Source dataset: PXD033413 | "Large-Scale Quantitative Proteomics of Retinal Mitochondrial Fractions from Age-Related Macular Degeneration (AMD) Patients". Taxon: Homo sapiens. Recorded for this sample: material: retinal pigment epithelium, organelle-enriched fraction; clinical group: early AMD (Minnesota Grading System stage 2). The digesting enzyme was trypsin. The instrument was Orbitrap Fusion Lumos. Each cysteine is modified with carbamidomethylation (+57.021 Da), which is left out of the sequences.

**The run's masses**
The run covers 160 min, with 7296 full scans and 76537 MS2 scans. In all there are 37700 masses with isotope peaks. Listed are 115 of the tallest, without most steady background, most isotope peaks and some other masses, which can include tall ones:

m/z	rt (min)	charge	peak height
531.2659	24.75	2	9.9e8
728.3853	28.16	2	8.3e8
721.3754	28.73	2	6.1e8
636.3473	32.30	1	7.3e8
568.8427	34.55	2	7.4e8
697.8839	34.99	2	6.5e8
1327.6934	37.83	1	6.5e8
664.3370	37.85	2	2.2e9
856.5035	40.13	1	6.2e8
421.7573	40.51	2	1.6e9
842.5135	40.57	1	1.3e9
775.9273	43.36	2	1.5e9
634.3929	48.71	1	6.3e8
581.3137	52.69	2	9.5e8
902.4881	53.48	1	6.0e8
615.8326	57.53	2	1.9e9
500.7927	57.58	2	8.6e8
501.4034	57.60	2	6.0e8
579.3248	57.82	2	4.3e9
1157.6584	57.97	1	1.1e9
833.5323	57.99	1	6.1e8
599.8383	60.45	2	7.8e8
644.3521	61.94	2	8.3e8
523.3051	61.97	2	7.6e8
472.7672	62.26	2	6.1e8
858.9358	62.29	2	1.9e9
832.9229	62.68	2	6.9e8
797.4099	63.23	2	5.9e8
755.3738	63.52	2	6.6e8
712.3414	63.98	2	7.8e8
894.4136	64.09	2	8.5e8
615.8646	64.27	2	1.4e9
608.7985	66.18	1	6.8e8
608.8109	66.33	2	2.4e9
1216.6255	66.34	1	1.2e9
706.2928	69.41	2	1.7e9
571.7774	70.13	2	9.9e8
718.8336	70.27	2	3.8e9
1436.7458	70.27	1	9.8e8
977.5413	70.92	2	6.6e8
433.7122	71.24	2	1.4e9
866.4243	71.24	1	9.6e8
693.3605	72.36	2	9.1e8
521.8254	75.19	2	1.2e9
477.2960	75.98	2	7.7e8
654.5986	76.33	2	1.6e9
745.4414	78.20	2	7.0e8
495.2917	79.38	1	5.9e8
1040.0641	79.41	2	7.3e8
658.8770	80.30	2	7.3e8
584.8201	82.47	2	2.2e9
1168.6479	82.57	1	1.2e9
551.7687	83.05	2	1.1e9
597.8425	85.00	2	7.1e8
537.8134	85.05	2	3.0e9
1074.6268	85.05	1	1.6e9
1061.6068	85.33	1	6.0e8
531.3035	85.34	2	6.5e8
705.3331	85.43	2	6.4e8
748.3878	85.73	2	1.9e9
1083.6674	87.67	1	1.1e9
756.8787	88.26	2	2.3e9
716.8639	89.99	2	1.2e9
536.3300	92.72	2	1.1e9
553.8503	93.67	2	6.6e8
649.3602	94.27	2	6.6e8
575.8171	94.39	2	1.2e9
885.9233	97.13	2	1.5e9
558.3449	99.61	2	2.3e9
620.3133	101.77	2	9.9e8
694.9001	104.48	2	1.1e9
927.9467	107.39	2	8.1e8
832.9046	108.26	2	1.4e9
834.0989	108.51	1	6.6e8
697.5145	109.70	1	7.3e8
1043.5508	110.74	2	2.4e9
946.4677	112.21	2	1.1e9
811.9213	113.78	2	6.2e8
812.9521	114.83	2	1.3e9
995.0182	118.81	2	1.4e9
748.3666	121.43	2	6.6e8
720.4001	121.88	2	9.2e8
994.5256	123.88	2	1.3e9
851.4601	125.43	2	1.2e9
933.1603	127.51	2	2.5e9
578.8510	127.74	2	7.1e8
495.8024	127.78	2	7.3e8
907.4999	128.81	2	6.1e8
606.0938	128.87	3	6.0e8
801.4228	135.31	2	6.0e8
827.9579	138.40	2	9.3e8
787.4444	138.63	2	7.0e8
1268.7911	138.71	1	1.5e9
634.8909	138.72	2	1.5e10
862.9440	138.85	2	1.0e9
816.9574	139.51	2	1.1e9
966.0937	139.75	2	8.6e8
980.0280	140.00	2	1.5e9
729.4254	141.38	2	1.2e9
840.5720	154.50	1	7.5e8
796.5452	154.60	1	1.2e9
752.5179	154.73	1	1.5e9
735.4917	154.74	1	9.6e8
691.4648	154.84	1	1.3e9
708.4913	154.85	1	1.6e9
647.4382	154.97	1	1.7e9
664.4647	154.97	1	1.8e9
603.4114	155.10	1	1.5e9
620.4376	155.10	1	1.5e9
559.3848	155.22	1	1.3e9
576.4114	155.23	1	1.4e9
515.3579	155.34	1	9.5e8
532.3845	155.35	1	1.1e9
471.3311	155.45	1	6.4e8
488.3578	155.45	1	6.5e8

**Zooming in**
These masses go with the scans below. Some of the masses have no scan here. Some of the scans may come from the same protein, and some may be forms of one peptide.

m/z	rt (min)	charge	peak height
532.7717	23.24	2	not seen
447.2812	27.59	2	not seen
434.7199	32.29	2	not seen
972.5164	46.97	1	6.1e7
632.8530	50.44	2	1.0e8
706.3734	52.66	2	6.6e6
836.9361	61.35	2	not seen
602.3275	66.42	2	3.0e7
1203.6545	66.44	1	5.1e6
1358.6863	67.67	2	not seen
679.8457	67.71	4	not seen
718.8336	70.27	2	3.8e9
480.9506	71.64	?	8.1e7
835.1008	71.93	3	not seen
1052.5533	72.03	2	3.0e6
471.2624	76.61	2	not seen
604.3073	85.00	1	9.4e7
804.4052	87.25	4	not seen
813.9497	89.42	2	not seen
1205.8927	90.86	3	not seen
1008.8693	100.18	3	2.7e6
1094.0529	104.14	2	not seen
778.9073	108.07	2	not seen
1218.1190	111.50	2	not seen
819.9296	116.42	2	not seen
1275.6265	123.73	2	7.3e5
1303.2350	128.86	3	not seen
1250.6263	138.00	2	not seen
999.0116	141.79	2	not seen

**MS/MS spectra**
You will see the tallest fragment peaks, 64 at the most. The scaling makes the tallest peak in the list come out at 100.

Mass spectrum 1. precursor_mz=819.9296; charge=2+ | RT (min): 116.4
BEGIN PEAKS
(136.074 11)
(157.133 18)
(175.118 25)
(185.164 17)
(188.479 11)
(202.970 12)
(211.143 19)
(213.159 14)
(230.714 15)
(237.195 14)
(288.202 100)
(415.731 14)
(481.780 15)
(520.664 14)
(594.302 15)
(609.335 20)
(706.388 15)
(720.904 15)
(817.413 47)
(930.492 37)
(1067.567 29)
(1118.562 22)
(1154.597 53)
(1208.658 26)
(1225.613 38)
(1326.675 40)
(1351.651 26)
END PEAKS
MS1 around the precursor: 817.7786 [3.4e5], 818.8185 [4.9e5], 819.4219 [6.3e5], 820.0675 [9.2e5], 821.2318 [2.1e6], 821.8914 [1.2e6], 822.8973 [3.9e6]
Assignments:
ion	m/z
y1	175.118
y2	288.202
y7	817.413
y8	930.492
y9	1067.567
y10	1154.597
y11	1225.613
y12	1326.675
b13	1351.651
a2	157.133
Best hit: ALQTASHLSQQADLR [99%]

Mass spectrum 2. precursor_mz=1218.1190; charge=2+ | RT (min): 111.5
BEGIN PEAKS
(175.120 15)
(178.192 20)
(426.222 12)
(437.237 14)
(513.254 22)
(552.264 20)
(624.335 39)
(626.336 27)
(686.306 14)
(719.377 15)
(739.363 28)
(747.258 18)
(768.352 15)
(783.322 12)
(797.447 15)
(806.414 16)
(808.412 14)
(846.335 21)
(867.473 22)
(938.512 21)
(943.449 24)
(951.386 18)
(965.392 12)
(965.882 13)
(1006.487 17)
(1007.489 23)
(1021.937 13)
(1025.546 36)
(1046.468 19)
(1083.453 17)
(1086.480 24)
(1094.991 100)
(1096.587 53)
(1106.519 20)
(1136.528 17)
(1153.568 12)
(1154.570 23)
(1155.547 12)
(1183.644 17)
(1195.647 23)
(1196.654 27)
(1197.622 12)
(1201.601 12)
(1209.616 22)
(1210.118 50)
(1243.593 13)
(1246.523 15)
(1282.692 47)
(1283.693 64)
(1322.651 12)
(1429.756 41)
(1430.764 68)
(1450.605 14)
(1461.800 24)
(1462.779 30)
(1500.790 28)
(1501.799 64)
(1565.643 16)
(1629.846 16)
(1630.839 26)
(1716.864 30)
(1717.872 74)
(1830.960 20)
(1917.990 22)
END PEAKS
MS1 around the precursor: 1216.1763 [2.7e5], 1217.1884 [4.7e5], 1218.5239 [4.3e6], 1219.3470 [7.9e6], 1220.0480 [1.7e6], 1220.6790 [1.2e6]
Assignments:
ion	m/z
y1	175.120
y3	426.222
y4	513.254
y5	626.336
y8	867.473
y9	938.512
y10	1025.546
y11	1096.587
y12	1195.647
y13	1282.692
y14	1429.756
y15	1500.790
y16	1629.846
y17	1716.864
b6	719.377
b7	806.414
b9	1006.487
b10	1153.568
b10-17	1136.528
b12-17	1322.651
p-17^2+	1209.616
y12 isotope	1196.654
p-17^2+ isotope	1210.118
y13 isotope	1283.693
y14 isotope	1430.764
y16 isotope	1630.839
Best hit: KNFESLSEAFSVASAAAVLSHNR [99%]

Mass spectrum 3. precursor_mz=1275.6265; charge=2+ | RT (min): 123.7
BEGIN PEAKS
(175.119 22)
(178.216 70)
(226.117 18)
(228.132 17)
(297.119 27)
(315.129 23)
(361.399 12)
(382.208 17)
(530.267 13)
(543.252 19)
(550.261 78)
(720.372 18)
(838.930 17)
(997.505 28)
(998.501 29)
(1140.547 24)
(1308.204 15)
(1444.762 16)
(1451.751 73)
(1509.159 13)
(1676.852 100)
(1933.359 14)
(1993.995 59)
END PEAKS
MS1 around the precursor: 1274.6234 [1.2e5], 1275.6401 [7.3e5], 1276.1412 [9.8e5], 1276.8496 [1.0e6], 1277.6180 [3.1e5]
Assignments:
ion	m/z
y1	175.119
y4	550.261
y6	720.372
y13	1451.751
y15	1676.852
y15^2+	838.930
y18	1993.995
y18^2+	997.505
b3	315.129
b3-18	297.119
internal PQ	226.117
internal NL	228.132
internal PGYPQ	543.252
Best hit: EANLEPGYPQPLTSYGLGIPYDR [90%]

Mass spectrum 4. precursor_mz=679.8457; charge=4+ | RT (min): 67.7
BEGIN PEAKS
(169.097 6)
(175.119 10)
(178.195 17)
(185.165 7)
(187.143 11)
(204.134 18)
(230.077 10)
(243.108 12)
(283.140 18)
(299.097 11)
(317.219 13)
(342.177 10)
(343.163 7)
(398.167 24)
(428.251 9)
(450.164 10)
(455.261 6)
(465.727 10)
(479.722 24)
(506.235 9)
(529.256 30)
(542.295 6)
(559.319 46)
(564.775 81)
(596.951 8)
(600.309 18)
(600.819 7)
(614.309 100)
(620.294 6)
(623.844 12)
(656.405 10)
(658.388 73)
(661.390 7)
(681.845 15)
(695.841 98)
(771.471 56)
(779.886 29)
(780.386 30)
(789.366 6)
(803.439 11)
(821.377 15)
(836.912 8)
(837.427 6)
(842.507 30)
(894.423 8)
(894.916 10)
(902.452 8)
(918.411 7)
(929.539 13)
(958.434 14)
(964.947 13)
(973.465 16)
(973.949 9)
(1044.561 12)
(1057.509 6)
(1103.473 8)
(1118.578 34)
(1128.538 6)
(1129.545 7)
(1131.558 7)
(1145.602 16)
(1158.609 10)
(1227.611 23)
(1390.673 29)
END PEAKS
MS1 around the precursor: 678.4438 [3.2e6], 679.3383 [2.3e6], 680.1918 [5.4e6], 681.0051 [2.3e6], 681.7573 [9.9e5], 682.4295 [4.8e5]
Assignments:
ion	m/z
y2	204.134
y3	317.219
y5	559.319
y6	658.388
y7	771.471
y8	842.507
y9	929.539
y10	1044.561
y11	1158.609
b7	821.377
b8	958.434
b8^2+	479.722
b9	1057.509
b9^2+	529.256
b10	1128.538
b10^2+	564.775
b11	1227.611
b11^2+	614.309
b12	1390.673
b12^2+	695.841
b14^2+	779.886
b15^2+	836.912
b16^2+	894.423
y4-17	428.251
y5-17	542.295
b18-17^2+	964.947
internal PA	169.097
internal ND	230.077
internal NQ	243.108
internal PAN	283.140
internal VNQ	342.177
internal PAND	398.167
internal LVNQ	455.261
b14^2+ isotope	780.386
b10 isotope	1129.545
Best hit: IRYESGDHVAVYPANDSALVNQLGK [99%]

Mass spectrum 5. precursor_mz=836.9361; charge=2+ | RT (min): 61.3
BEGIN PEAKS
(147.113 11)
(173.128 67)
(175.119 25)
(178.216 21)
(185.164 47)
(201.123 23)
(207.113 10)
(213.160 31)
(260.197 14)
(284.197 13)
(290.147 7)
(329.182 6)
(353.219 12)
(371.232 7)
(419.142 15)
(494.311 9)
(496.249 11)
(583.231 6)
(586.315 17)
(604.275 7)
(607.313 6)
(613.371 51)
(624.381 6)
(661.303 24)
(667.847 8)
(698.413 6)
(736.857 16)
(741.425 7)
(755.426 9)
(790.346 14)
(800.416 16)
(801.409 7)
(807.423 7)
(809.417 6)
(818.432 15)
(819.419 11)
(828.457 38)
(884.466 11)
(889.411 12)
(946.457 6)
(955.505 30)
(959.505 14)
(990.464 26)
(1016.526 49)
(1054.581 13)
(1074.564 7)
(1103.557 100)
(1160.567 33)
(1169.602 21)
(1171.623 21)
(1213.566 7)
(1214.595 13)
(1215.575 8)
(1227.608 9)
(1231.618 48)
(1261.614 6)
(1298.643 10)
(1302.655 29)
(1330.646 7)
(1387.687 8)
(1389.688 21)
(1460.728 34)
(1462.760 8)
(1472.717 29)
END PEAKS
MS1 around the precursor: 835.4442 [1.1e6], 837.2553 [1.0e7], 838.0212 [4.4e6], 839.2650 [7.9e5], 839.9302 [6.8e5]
Assignments:
ion	m/z
y1	175.119
y2	290.147
y5	613.371
y6	741.425
y7	828.457
y8	959.505
y9	1016.526
y10	1103.557
y11	1231.618
y12	1302.655
y13	1389.688
y14	1460.728
b2	213.160
b3	284.197
b4	371.232
y11-17	1214.595
y11-18^2+	607.313
b4-18	353.219
a2	185.164
Best hit: VIASAQSGMSQPLLDR [99%]
Another precursor seems to contribute: GAGTGGLGLTVEGPCEAK, 2+, precursor 837.41. Ions: y1 147.113, y6 661.303, y7 790.346, y8 889.411, y9 990.464, y11 1160.567

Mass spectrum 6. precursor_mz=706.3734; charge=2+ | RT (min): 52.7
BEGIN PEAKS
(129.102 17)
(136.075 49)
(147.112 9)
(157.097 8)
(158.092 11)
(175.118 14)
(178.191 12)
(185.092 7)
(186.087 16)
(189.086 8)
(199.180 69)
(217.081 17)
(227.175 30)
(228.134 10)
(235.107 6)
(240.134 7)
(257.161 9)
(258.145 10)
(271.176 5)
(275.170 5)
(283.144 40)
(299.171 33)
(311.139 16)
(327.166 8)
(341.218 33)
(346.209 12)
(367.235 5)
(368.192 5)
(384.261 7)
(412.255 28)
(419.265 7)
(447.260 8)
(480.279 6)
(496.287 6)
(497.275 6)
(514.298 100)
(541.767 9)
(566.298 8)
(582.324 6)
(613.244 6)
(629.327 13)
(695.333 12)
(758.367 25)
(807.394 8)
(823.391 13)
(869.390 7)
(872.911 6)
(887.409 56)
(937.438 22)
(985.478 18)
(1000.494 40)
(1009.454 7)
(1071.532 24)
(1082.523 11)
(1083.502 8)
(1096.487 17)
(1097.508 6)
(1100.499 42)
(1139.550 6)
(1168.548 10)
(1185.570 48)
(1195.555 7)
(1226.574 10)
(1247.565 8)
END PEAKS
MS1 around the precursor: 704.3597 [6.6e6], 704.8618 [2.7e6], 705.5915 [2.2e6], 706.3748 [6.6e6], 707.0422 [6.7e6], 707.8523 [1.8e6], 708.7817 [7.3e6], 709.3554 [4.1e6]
Assignments:
ion	m/z
y1	147.112
y2	275.170
y3	346.209
y5	514.298
y6	629.327
y7	758.367
y8	887.409
y9	1000.494
y10	1071.532
y11	1185.570
b2	227.175
b3	341.218
b4	412.255
y1-18	129.102
y2-18	257.161
y2-17	258.145
y5-17	497.275
y11-17	1168.548
a2	199.180
a4	384.261
internal NA-28	158.092
internal NA	186.087
internal IN	228.134
internal PAA	240.134
internal INA	299.171
internal PAAQ	368.192
Best hit: IINALEEDPAAQK [99%]

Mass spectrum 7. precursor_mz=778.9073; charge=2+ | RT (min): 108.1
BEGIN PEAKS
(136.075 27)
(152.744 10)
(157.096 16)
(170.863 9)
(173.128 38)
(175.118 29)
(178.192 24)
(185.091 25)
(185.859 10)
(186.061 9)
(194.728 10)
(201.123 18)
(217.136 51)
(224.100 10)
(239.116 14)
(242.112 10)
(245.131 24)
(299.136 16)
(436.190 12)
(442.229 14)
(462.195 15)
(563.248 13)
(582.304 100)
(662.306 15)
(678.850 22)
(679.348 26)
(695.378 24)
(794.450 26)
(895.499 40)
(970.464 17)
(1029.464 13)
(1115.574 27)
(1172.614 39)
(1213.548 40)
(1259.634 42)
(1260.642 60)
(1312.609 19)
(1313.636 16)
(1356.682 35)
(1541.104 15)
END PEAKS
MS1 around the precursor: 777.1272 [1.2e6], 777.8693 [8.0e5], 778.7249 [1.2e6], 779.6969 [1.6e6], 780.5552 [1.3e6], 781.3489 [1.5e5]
Assignments:
ion	m/z
y1	175.118
y4	582.304
y5	695.378
y6	794.450
y7	895.499
y9	1115.574
y10	1172.614
y11	1259.634
y12	1356.682
y12^2+	678.850
b2	201.123
b5	442.229
b7	662.306
a2	173.128
internal PS-28	157.096
internal PS	185.091
internal PSG-18	224.100
internal PSG	242.112
internal PSGG	299.136
internal PSGGY	462.195
immonium Y	136.075
y12^2+ isotope	679.348
y11 isotope	1260.642
Best hit: SLPSGGYTVIPFYR [99%]

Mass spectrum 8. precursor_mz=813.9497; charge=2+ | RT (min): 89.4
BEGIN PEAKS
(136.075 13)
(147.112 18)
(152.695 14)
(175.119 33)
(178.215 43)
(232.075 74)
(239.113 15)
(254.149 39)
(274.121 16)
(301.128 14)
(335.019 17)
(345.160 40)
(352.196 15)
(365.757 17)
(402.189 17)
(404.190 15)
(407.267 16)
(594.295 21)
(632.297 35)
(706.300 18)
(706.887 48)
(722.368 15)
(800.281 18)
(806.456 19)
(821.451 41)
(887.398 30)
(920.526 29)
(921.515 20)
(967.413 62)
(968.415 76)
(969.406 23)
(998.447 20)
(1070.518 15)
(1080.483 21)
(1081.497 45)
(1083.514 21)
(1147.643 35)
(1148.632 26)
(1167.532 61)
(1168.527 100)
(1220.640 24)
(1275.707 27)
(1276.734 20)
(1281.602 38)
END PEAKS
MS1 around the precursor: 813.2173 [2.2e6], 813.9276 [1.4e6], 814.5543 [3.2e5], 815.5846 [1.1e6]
Assignments:
ion	m/z
y1	147.112
y3	407.267
y8	821.451
y9	920.526
y11	1147.643
y12	1275.707
y13^2+	706.887
b3	352.196
b5	594.295
b7	806.456
b12	1220.640
Best hit: ITHQNIVSNAAAFLK [99%]

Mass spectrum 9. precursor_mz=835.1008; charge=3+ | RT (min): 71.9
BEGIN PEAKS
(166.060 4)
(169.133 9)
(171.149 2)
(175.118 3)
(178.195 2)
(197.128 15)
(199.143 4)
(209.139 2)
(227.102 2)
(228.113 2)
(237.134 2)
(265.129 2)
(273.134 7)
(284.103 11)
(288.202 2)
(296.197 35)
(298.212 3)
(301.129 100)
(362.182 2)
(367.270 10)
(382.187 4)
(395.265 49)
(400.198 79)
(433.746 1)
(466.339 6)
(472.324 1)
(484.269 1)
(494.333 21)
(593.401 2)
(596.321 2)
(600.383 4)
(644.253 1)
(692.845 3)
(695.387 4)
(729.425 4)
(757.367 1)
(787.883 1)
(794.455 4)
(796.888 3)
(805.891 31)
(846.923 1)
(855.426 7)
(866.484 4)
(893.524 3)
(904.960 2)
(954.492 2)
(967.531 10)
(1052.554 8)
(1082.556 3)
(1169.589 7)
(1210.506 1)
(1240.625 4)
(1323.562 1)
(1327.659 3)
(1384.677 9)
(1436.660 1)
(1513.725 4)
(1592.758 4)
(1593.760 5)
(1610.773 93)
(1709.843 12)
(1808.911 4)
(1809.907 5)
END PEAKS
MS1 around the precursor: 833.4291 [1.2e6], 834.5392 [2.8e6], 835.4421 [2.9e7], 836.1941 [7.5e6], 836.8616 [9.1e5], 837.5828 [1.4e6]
Assignments:
ion	m/z
y1	175.118
y2	288.202
y4	472.324
y5	600.383
y6	729.425
y7	866.484
y7^2+	433.746
y8	967.531
y8^2+	484.269
y9	1082.556
y10	1169.589
y11	1240.625
y12	1327.659
y13	1384.677
y13^2+	692.845
y14	1513.725
y14^2+	757.367
y15	1610.773
y15^2+	805.891
y16	1709.843
y16^2+	855.426
y17	1808.911
y17^2+	904.960
y18^2+	954.492
y20^2+	1052.554
b2	301.129
b3	400.198
b5	596.321
b6	695.387
b7	794.455
b8	893.524
y15-18	1592.758
y15-17	1593.760
y15-18^2+	796.888
b3-18	382.187
a2	273.134
internal VP-28	169.133
internal VV-28	171.149
internal VP	197.128
internal VV	199.143
internal HV-28	209.139
internal PE	227.102
internal HV	237.134
internal VPV	296.197
internal VVV	298.212
internal VPVV	395.265
internal PVVVV	494.333
y17 isotope	1809.907
Best hit: YHVPVVVVPEGSASDTHEQAILR [99%]

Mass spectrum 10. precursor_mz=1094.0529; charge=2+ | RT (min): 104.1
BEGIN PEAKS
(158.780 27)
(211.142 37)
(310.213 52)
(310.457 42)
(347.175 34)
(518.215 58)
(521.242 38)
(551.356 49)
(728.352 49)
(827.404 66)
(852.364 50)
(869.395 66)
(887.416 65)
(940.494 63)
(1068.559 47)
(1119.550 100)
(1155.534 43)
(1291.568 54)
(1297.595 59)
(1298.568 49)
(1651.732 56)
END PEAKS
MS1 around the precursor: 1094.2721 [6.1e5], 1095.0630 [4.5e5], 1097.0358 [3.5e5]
Assignments:
ion	m/z
y11	1119.550
b5	518.215
b7	728.352
b8	827.404
b9	940.494
b10	1068.559
internal PIV	310.213
internal PIVIQ	551.356
Best hit: EATDTPIVIQPASATETTQLT [90%]

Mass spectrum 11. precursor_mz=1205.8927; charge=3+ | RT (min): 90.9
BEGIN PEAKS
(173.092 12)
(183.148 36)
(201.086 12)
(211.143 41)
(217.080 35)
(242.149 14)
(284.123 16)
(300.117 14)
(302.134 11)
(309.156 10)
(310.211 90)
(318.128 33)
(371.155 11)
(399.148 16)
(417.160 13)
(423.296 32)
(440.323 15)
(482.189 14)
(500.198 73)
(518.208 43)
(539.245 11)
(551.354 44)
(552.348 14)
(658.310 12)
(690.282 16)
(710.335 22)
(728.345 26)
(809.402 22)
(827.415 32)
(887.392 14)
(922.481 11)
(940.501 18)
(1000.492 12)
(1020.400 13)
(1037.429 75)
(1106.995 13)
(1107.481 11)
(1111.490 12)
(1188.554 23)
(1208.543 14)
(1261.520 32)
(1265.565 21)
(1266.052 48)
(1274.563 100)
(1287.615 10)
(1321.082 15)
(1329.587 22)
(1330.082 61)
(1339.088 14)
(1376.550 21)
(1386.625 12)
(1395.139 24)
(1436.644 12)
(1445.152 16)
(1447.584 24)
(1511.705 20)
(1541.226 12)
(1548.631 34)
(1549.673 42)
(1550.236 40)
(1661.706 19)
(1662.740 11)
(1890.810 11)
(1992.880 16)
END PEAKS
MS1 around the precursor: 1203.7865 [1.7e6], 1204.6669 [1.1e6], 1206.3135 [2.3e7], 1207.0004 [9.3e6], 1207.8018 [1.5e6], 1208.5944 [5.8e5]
Relative to scan 10, the neutral mass is about 1428.57 Da heavier. Recurring here: that scan's b5, b7, b8 and b9.
Assignments:
ion	m/z
y6	690.282
y9	1037.429
y11	1261.520
y12	1376.550
y13	1447.584
y14	1548.631
y15	1661.706
y17	1890.810
y20^2+	1111.490
y24^2+	1274.563
y26^2+	1395.139
b2	201.086
b3	302.134
b4	417.160
b5	518.208
b7	728.345
b8	827.415
b9	940.501
y9-17	1020.400
y24-18^2+	1265.565
y24-17^2+	1266.052
y25-18^2+	1329.587
y25-17^2+	1330.082
y26-17^2+	1386.625
y29-17^2+	1541.226
b3-18	284.123
b4-18	399.148
b5-18	500.198
b7-18	710.335
b8-18	809.402
b9-18	922.481
a2	173.092
internal PI-28	183.148
internal PI	211.143
internal TD	217.080
internal IQ	242.149
internal TDT-18	300.117
internal PIV	310.211
internal TDT	318.128
internal PIVI	423.296
internal PIVIQ	551.354
Best hit: EATDTPIVIQPASATETTQLTADSHPSYHTDGFN [99%]

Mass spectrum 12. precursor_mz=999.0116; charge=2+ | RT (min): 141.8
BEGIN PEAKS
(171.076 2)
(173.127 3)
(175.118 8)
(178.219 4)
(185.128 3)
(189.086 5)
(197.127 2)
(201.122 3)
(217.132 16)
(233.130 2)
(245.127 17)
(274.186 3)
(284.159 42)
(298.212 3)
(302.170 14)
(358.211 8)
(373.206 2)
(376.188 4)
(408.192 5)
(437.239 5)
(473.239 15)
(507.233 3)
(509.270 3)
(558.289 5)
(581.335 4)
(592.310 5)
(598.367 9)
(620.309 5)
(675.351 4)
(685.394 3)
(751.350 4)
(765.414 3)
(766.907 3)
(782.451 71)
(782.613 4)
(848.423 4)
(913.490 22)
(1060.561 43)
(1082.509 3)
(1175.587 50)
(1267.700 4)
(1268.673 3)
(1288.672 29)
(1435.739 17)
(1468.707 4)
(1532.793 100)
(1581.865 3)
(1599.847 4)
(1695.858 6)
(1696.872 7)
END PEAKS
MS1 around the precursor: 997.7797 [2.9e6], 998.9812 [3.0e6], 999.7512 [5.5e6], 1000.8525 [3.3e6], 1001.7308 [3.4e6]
Assignments:
ion	m/z
y1	175.118
y2	274.186
y5	598.367
y6	685.394
y7	782.451
y8	913.490
y9	1060.561
y10	1175.587
y11	1288.672
y12	1435.739
y13	1532.793
y13^2+	766.907
y14	1695.858
y14^2+	848.423
b2	189.086
b3	302.170
y5-17	581.335
b2-18	171.076
b3-18	284.159
internal SI-28	173.127
internal SI	201.122
internal PF-28	217.132
internal PF	245.127
internal PFL	358.211
internal FLD	376.188
internal YPF	408.192
internal PFLD	473.239
internal PSPQV	509.270
internal PFLDF	620.309
internal PFLDFM	751.350
y14 isotope	1696.872
Best hit: TSIYPFLDFMPSPQVVR [99%]

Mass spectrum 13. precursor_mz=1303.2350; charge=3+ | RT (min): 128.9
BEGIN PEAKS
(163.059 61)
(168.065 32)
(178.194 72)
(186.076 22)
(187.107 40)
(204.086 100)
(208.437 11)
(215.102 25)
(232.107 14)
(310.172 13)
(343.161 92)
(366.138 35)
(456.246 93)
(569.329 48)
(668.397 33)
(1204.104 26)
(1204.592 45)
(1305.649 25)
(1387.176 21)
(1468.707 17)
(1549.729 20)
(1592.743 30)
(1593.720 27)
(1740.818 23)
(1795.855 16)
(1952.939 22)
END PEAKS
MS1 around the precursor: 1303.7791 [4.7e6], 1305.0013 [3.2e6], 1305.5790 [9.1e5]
Assignments:
ion	m/z
b2	215.102
b3	343.161
b4	456.246
b5	569.329
b6	668.397
a2	187.107
ox HexNAc-2H2O	168.065
ox HexNAc-H2O	186.076
ox HexNAc	204.086
ox HexHexNAc	366.138
Y1^2+	1204.104
Y2^2+	1305.649
Best hit: DVQIIVFPEDGIHGFN[Glycan:HexNAc2Hex8]FTR isolated at M+1 [90%]

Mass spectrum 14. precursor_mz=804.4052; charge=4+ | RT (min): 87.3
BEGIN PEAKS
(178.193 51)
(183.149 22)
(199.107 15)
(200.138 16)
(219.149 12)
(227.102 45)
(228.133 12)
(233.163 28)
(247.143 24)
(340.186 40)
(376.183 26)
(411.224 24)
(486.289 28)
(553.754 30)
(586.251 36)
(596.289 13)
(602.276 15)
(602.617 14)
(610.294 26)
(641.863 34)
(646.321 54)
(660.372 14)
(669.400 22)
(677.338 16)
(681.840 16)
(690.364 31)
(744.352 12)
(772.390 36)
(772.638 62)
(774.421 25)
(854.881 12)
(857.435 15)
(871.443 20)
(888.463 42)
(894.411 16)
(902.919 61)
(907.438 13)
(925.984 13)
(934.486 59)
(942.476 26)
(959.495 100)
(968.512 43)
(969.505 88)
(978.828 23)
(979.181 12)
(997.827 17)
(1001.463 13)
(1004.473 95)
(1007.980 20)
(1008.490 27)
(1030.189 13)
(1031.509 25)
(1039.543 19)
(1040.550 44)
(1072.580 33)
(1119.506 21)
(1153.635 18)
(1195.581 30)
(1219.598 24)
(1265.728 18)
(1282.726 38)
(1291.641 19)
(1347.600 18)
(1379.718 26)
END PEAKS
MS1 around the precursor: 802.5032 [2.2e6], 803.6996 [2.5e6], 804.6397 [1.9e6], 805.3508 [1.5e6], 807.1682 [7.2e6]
Assignments:
ion	m/z
y6	660.372
y7	774.421
y8	888.463
y9	959.495
y10	1072.580
y12	1282.726
y12^2+	641.863
y17^2+	934.486
y28^4+	772.390
b7	646.321
y8-17	871.443
y9-17	942.476
y13-18	1379.718
y13-18^2+	690.364
y17-17^2+	925.984
internal PIE	340.186
internal PIEMD	586.251
y28^4+ isotope	772.638
Best hit: GAPGYSLDQAHHLPIEMDPLIANNSGVNKR [90%]

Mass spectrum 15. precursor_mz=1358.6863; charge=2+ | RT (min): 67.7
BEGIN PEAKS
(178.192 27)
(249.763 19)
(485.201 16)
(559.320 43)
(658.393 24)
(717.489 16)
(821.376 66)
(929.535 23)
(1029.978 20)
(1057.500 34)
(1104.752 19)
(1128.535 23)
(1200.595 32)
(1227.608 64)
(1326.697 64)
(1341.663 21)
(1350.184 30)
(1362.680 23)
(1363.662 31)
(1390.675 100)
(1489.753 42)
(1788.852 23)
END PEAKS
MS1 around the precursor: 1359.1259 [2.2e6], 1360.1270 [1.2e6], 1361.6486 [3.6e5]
The same neutral mass as scan 4, in a different charge state and at about the same time. Recurring here: scan 4's b7, b9, b10, b11, b12, y5, y6 and y9.
Assignments:
ion	m/z
y5	559.320
y6	658.393
y9	929.535
y13	1326.697
y14	1489.753
b7	821.376
b9	1057.500
b10	1128.535
b11	1227.608
b12	1390.675
b19^2+	1029.978
b22^2+	1200.595
a12	1362.680
p-17^2+	1350.184
internal PANDS	485.201
Best hit: IRYESGDHVAVYPANDSALVNQLGK [90%]

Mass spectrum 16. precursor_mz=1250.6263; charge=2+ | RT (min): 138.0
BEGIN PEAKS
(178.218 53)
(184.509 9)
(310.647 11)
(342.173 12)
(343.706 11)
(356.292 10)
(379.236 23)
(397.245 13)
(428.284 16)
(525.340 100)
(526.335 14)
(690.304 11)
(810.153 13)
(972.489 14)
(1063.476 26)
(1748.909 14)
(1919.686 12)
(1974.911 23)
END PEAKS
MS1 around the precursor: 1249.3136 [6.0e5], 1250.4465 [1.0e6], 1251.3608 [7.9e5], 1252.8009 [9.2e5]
Assignments:
ion	m/z
y4	428.284
y5	525.340
b9	1063.476
b19	1974.911
internal ALPP	379.236
Best hit: HGPDTFFNFPGCSAAAIALPPIAK isolated at M+1 [60%]; something else [40%]

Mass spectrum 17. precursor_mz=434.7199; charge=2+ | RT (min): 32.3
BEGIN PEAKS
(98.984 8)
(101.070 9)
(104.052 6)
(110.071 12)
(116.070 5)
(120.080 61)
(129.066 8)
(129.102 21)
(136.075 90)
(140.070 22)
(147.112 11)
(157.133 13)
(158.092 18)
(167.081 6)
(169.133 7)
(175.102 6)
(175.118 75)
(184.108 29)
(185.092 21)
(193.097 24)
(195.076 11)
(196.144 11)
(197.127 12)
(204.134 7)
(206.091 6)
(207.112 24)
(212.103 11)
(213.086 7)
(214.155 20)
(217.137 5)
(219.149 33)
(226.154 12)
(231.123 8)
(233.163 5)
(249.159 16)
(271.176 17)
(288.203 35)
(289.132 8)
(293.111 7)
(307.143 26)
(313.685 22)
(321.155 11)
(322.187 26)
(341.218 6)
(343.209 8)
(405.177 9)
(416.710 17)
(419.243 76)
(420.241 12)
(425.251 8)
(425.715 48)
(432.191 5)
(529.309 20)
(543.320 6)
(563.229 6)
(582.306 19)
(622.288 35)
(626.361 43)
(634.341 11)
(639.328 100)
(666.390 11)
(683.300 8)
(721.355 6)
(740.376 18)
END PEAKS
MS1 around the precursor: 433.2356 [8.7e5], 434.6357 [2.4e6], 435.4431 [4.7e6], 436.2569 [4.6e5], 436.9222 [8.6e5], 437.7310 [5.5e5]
Assignments:
ion	m/z
y1	175.118
y2	288.203
y3	419.243
y4	582.306
y5	639.328
y6	740.376
y1-17	158.092
y2-17	271.176
b2-18	212.103
b2-17	213.086
b4-18	432.191
b5-18	563.229
a1	101.070
p-18^2+	425.715
immonium M	104.052
immonium Y	136.075
Best hit: QTGYMLR [99%]

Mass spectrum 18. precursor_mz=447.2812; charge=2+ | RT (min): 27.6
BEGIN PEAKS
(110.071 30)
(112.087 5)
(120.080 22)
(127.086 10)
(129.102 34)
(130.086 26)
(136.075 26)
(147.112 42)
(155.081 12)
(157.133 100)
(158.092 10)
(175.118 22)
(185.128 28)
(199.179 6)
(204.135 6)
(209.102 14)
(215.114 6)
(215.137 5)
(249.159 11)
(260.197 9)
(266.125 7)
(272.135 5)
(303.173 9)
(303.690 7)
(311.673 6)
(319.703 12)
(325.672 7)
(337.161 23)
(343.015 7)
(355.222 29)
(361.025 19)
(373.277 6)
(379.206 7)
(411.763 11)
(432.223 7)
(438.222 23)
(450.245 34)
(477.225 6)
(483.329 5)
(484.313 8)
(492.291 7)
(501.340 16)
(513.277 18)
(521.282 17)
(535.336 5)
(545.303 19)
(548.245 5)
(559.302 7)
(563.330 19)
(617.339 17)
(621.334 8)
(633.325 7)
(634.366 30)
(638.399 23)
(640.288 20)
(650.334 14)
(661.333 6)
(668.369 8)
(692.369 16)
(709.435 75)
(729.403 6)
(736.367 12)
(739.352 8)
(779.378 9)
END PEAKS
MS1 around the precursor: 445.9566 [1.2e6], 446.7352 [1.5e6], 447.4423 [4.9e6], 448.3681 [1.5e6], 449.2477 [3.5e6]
Assignments:
ion	m/z
y1	147.112
y2	260.197
y3	373.277
y4	501.340
y5	638.399
y5^2+	319.703
y6	709.435
y6^2+	355.222
y7^2+	411.763
b2	185.128
b5	521.282
b6	634.366
y1-18	129.102
y1-17	130.086
y4-18	483.329
y4-17	484.313
b6-17	617.339
a2	157.133
internal AH	209.102
internal HQ	266.125
internal AHQ	337.161
internal HQL	379.206
internal IAHQ	450.245
internal HQLI	492.291
immonium H	110.071
Best hit: AIAHQLIK [99%]
Another precursor seems to contribute: QRVEHFLEQR, 3+, precursor 447.90. Ions: y1 175.118, b4 513.277, y4 545.303, b5 650.334, y5 692.369

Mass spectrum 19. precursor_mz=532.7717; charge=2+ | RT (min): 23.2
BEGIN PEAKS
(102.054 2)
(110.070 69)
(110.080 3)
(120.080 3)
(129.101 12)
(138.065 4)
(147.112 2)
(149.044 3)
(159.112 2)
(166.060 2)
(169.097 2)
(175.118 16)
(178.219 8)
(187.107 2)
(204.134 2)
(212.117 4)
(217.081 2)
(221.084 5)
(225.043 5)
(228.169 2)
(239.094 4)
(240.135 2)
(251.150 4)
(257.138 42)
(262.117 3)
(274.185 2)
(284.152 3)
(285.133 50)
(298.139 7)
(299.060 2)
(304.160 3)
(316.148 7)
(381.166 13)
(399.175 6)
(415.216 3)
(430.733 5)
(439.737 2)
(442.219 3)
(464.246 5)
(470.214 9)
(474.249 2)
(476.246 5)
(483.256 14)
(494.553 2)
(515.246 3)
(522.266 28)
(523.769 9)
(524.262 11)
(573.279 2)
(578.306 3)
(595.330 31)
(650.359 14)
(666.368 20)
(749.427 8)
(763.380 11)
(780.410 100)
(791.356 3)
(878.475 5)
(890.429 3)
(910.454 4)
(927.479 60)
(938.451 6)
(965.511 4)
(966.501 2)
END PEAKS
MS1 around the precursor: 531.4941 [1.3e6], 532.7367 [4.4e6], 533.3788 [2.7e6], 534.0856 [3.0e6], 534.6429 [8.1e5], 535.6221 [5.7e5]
Assignments:
ion	m/z
y1	175.118
y2	274.185
y5	595.330
y6	666.368
y7	780.410
y8	927.479
y8^2+	464.246
b2	285.133
b3	399.175
b4	470.214
b7	791.356
b8	890.429
y5-17	578.306
y7-17	763.380
y8-17	910.454
b3-18	381.166
a2	257.138
a4	442.219
p-18^2+	523.769
p-17^2+	524.262
internal AP	169.097
internal FN	262.117
immonium H	110.070
immonium F	120.080
Best hit: HFNAPSHVR [99%]

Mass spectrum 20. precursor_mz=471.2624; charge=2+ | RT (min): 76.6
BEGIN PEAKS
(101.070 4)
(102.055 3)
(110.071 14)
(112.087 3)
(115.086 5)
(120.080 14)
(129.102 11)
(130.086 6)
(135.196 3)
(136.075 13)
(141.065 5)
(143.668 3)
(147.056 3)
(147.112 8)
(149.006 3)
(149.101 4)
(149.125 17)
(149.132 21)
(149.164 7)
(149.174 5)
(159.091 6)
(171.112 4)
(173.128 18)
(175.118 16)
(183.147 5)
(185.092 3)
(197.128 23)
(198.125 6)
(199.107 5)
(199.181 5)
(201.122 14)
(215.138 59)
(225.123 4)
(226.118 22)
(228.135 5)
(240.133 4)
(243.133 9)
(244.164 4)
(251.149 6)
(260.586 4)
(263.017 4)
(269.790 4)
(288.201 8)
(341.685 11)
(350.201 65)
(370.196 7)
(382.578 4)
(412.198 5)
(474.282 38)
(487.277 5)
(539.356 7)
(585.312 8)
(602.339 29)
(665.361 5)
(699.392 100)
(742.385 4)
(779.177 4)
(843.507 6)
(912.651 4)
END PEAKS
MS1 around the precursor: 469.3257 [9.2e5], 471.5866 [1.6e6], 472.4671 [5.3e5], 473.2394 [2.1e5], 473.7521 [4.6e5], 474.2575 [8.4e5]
Assignments:
ion	m/z
y1	175.118
y2	288.201
y3	474.282
y4	602.339
y5	699.392
y5^2+	350.201
b2	243.133
y4-17	585.312
y5-17^2+	341.685
b2-18	225.123
a1	102.055
a2	215.138
internal PQ-28	198.125
internal PQ	226.118
internal PQW	412.198
immonium Q	101.070
immonium R-17	112.087
immonium W	159.091
Best hit: ELPQWLR [99%]

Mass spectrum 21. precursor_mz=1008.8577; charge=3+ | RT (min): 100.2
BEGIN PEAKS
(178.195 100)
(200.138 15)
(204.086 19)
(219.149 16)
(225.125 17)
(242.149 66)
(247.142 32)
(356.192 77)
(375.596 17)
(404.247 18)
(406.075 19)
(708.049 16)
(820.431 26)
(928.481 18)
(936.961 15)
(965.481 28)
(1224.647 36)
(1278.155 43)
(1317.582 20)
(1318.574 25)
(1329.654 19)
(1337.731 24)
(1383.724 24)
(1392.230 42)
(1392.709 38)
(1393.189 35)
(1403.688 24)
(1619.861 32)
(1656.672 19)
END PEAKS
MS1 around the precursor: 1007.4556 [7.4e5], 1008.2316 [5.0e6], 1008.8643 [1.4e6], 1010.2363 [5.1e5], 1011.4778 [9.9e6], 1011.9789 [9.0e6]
Assignments:
ion	m/z
y3	404.247
y7	820.431
y11	1224.647
y12	1337.731
y24^2+	1278.155
b2	242.149
b3	356.192
b2-17	225.125
Best hit: IQNIGEQGHMALLGHSLGAYISTLDKEK isolated at M+1 [90%]

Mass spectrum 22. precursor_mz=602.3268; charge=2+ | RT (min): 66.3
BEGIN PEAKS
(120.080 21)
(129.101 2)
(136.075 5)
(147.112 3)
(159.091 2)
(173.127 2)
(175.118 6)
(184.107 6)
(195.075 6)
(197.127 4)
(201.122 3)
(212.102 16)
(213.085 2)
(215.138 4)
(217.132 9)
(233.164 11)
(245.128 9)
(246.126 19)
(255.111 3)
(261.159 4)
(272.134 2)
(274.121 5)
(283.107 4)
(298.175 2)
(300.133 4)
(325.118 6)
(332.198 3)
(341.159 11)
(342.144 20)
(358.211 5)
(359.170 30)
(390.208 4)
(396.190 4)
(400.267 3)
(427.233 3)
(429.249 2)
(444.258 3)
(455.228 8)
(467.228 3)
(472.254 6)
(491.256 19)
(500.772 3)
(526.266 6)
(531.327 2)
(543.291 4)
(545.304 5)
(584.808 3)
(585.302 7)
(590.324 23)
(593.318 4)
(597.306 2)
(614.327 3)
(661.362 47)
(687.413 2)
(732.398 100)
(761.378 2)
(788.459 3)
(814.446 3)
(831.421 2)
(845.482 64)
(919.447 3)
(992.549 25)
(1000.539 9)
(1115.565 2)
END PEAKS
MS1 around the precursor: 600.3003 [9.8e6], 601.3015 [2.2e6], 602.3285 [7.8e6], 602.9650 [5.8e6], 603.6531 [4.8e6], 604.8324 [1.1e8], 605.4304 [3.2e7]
Assignments:
ion	m/z
y1	175.118
y3	390.208
y4	491.256
y5	590.324
y6	661.362
y7	732.398
y8	845.482
y9	992.549
y10^2+	545.304
b2	212.102
b3	359.170
b4	472.254
b5	543.291
b6	614.327
b8	814.446
y2-17	272.134
b2-17	195.075
b3-18	341.159
b3-17	342.144
b4-17	455.228
b5-17	526.266
b6-17	597.306
a2	184.107
a4	444.258
p-18^2+	593.318
internal VT-28	173.127
internal VT	201.122
internal PF-28	217.132
internal FL-28	233.164
internal PF	245.128
internal FL	261.159
internal FLA	332.198
internal PFL	358.211
internal PFLA	429.249
immonium F	120.080
Best hit: NPFLAAVTTNR [99%]

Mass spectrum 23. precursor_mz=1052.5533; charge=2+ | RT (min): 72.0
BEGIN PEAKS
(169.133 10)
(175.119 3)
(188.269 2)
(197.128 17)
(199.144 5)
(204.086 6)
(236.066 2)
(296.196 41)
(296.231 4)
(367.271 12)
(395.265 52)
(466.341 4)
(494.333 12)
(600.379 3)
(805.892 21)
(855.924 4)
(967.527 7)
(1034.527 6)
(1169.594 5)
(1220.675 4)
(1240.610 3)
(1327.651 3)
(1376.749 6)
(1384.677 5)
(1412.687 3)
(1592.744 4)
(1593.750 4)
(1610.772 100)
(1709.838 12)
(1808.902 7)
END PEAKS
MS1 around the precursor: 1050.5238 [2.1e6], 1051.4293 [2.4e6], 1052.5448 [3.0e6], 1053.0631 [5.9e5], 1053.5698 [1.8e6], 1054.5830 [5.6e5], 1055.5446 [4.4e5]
Compared with scan 9, this peptide measures about 399.19 Da lighter. Shared peaks include scan 9's y10, y11, y12, y13, y15, y15^2+, y16 and y17. Shifted by that mass: that scan's b5 to 197.128 (b2 here), b6 to 296.196 (b3 here), b7 to 395.265 (b4 here), b8 to 494.333 (b5 here).
Assignments:
ion	m/z
y1	175.119
y5	600.379
y8	967.527
y10	1169.594
y11	1240.610
y12	1327.651
y13	1384.677
y15	1610.772
y15^2+	805.892
y16	1709.838
y17	1808.902
b2	197.128
b3	296.196
b4	395.265
b5	494.333
y15-18	1592.744
y15-17	1593.750
a2	169.133
a4	367.271
a5	466.341
internal VV	199.144
Best hit: PVVVVPEGSASDTHEQAILR [99%]

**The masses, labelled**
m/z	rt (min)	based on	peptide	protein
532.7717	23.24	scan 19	HFNAPSHVR	RPL26L1
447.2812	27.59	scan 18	AIAHQLIK	NUDT12
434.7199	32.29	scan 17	QTGYMLR	NOMO2 (or a close relative)
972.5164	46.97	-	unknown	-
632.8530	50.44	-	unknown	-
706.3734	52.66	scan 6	IINALEEDPAAQK	PLXNB2
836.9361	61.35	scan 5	VIASAQSGMSQPLLDR	EPHB3
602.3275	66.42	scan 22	NPFLAAVTTNR	POR
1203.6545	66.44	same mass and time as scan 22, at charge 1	NPFLAAVTTNR	POR
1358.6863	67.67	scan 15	IRYESGDHVAVYPANDSALVNQLGK	POR
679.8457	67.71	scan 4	IRYESGDHVAVYPANDSALVNQLGK	POR
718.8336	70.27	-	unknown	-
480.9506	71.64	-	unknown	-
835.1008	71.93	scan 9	YHVPVVVVPEGSASDTHEQAILR	RPN2
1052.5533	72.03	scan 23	PVVVVPEGSASDTHEQAILR	RPN2
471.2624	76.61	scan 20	ELPQWLR	WWC1
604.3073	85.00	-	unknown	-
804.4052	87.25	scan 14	GAPGYSLDQAHHLPIEMDPLIANNSGVNKR	NBEA
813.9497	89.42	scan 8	ITHQNIVSNAAAFLK	ACSL5
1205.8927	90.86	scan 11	EATDTPIVIQPASATETTQLTADSHPSYHTDGFN	DNAJC5
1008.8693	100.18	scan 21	IQNIGEQGHMALLGHSLGAYISTLDKEK isolated at M+1	PDXDC1
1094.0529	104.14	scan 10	EATDTPIVIQPASATETTQLT	DNAJC5
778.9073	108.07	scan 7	SLPSGGYTVIPFYR	NOMO2 (or a close relative)
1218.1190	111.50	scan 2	KNFESLSEAFSVASAAAVLSHNR	RPN2
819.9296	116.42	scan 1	ALQTASHLSQQADLR	RPN2
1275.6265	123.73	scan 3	EANLEPGYPQPLTSYGLGIPYDR	MMP15
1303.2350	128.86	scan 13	DVQIIVFPEDGIHGFN[Glycan:HexNAc2Hex8]FTR isolated at M+1	BTD
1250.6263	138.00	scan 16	HGPDTFFNFPGCSAAAIALPPIAK isolated at M+1 (uncertain)	NBEA, if the peptide is right
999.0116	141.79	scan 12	TSIYPFLDFMPSPQVVR	BTD

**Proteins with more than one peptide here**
- Scans 1, 2, 9 and 23: 4 peptides of Dolichyl-diphosphooligosaccharide--protein glycosyltransferase subunit 2 (RPN2, P04844). These scans cover residues 164-178 and 244-289 of its 631 residues.
- Scans 4, 15 and 22: 2 peptides of NADPH--cytochrome P450 reductase (POR, P16435). These scans cover residues 280-290 and 312-336 of its 677 residues.
- Scans 7 and 17: 2 peptides of BOS complex subunit NOMO2 (NOMO2, Q5JPE7). These scans cover residues 283-296 and 587-593 of its 1267 residues. Each could also come from a close relative.
- Scans 10 and 11: 2 peptides of DnaJ homolog subfamily C member 5 (DNAJC5, Q9H3Z4). These scans cover residues 165-198 of its 198 residues.
- Scans 12 and 13: 2 peptides of Biotinidase (BTD, P43251). These scans cover residues 104-139 of its 543 residues.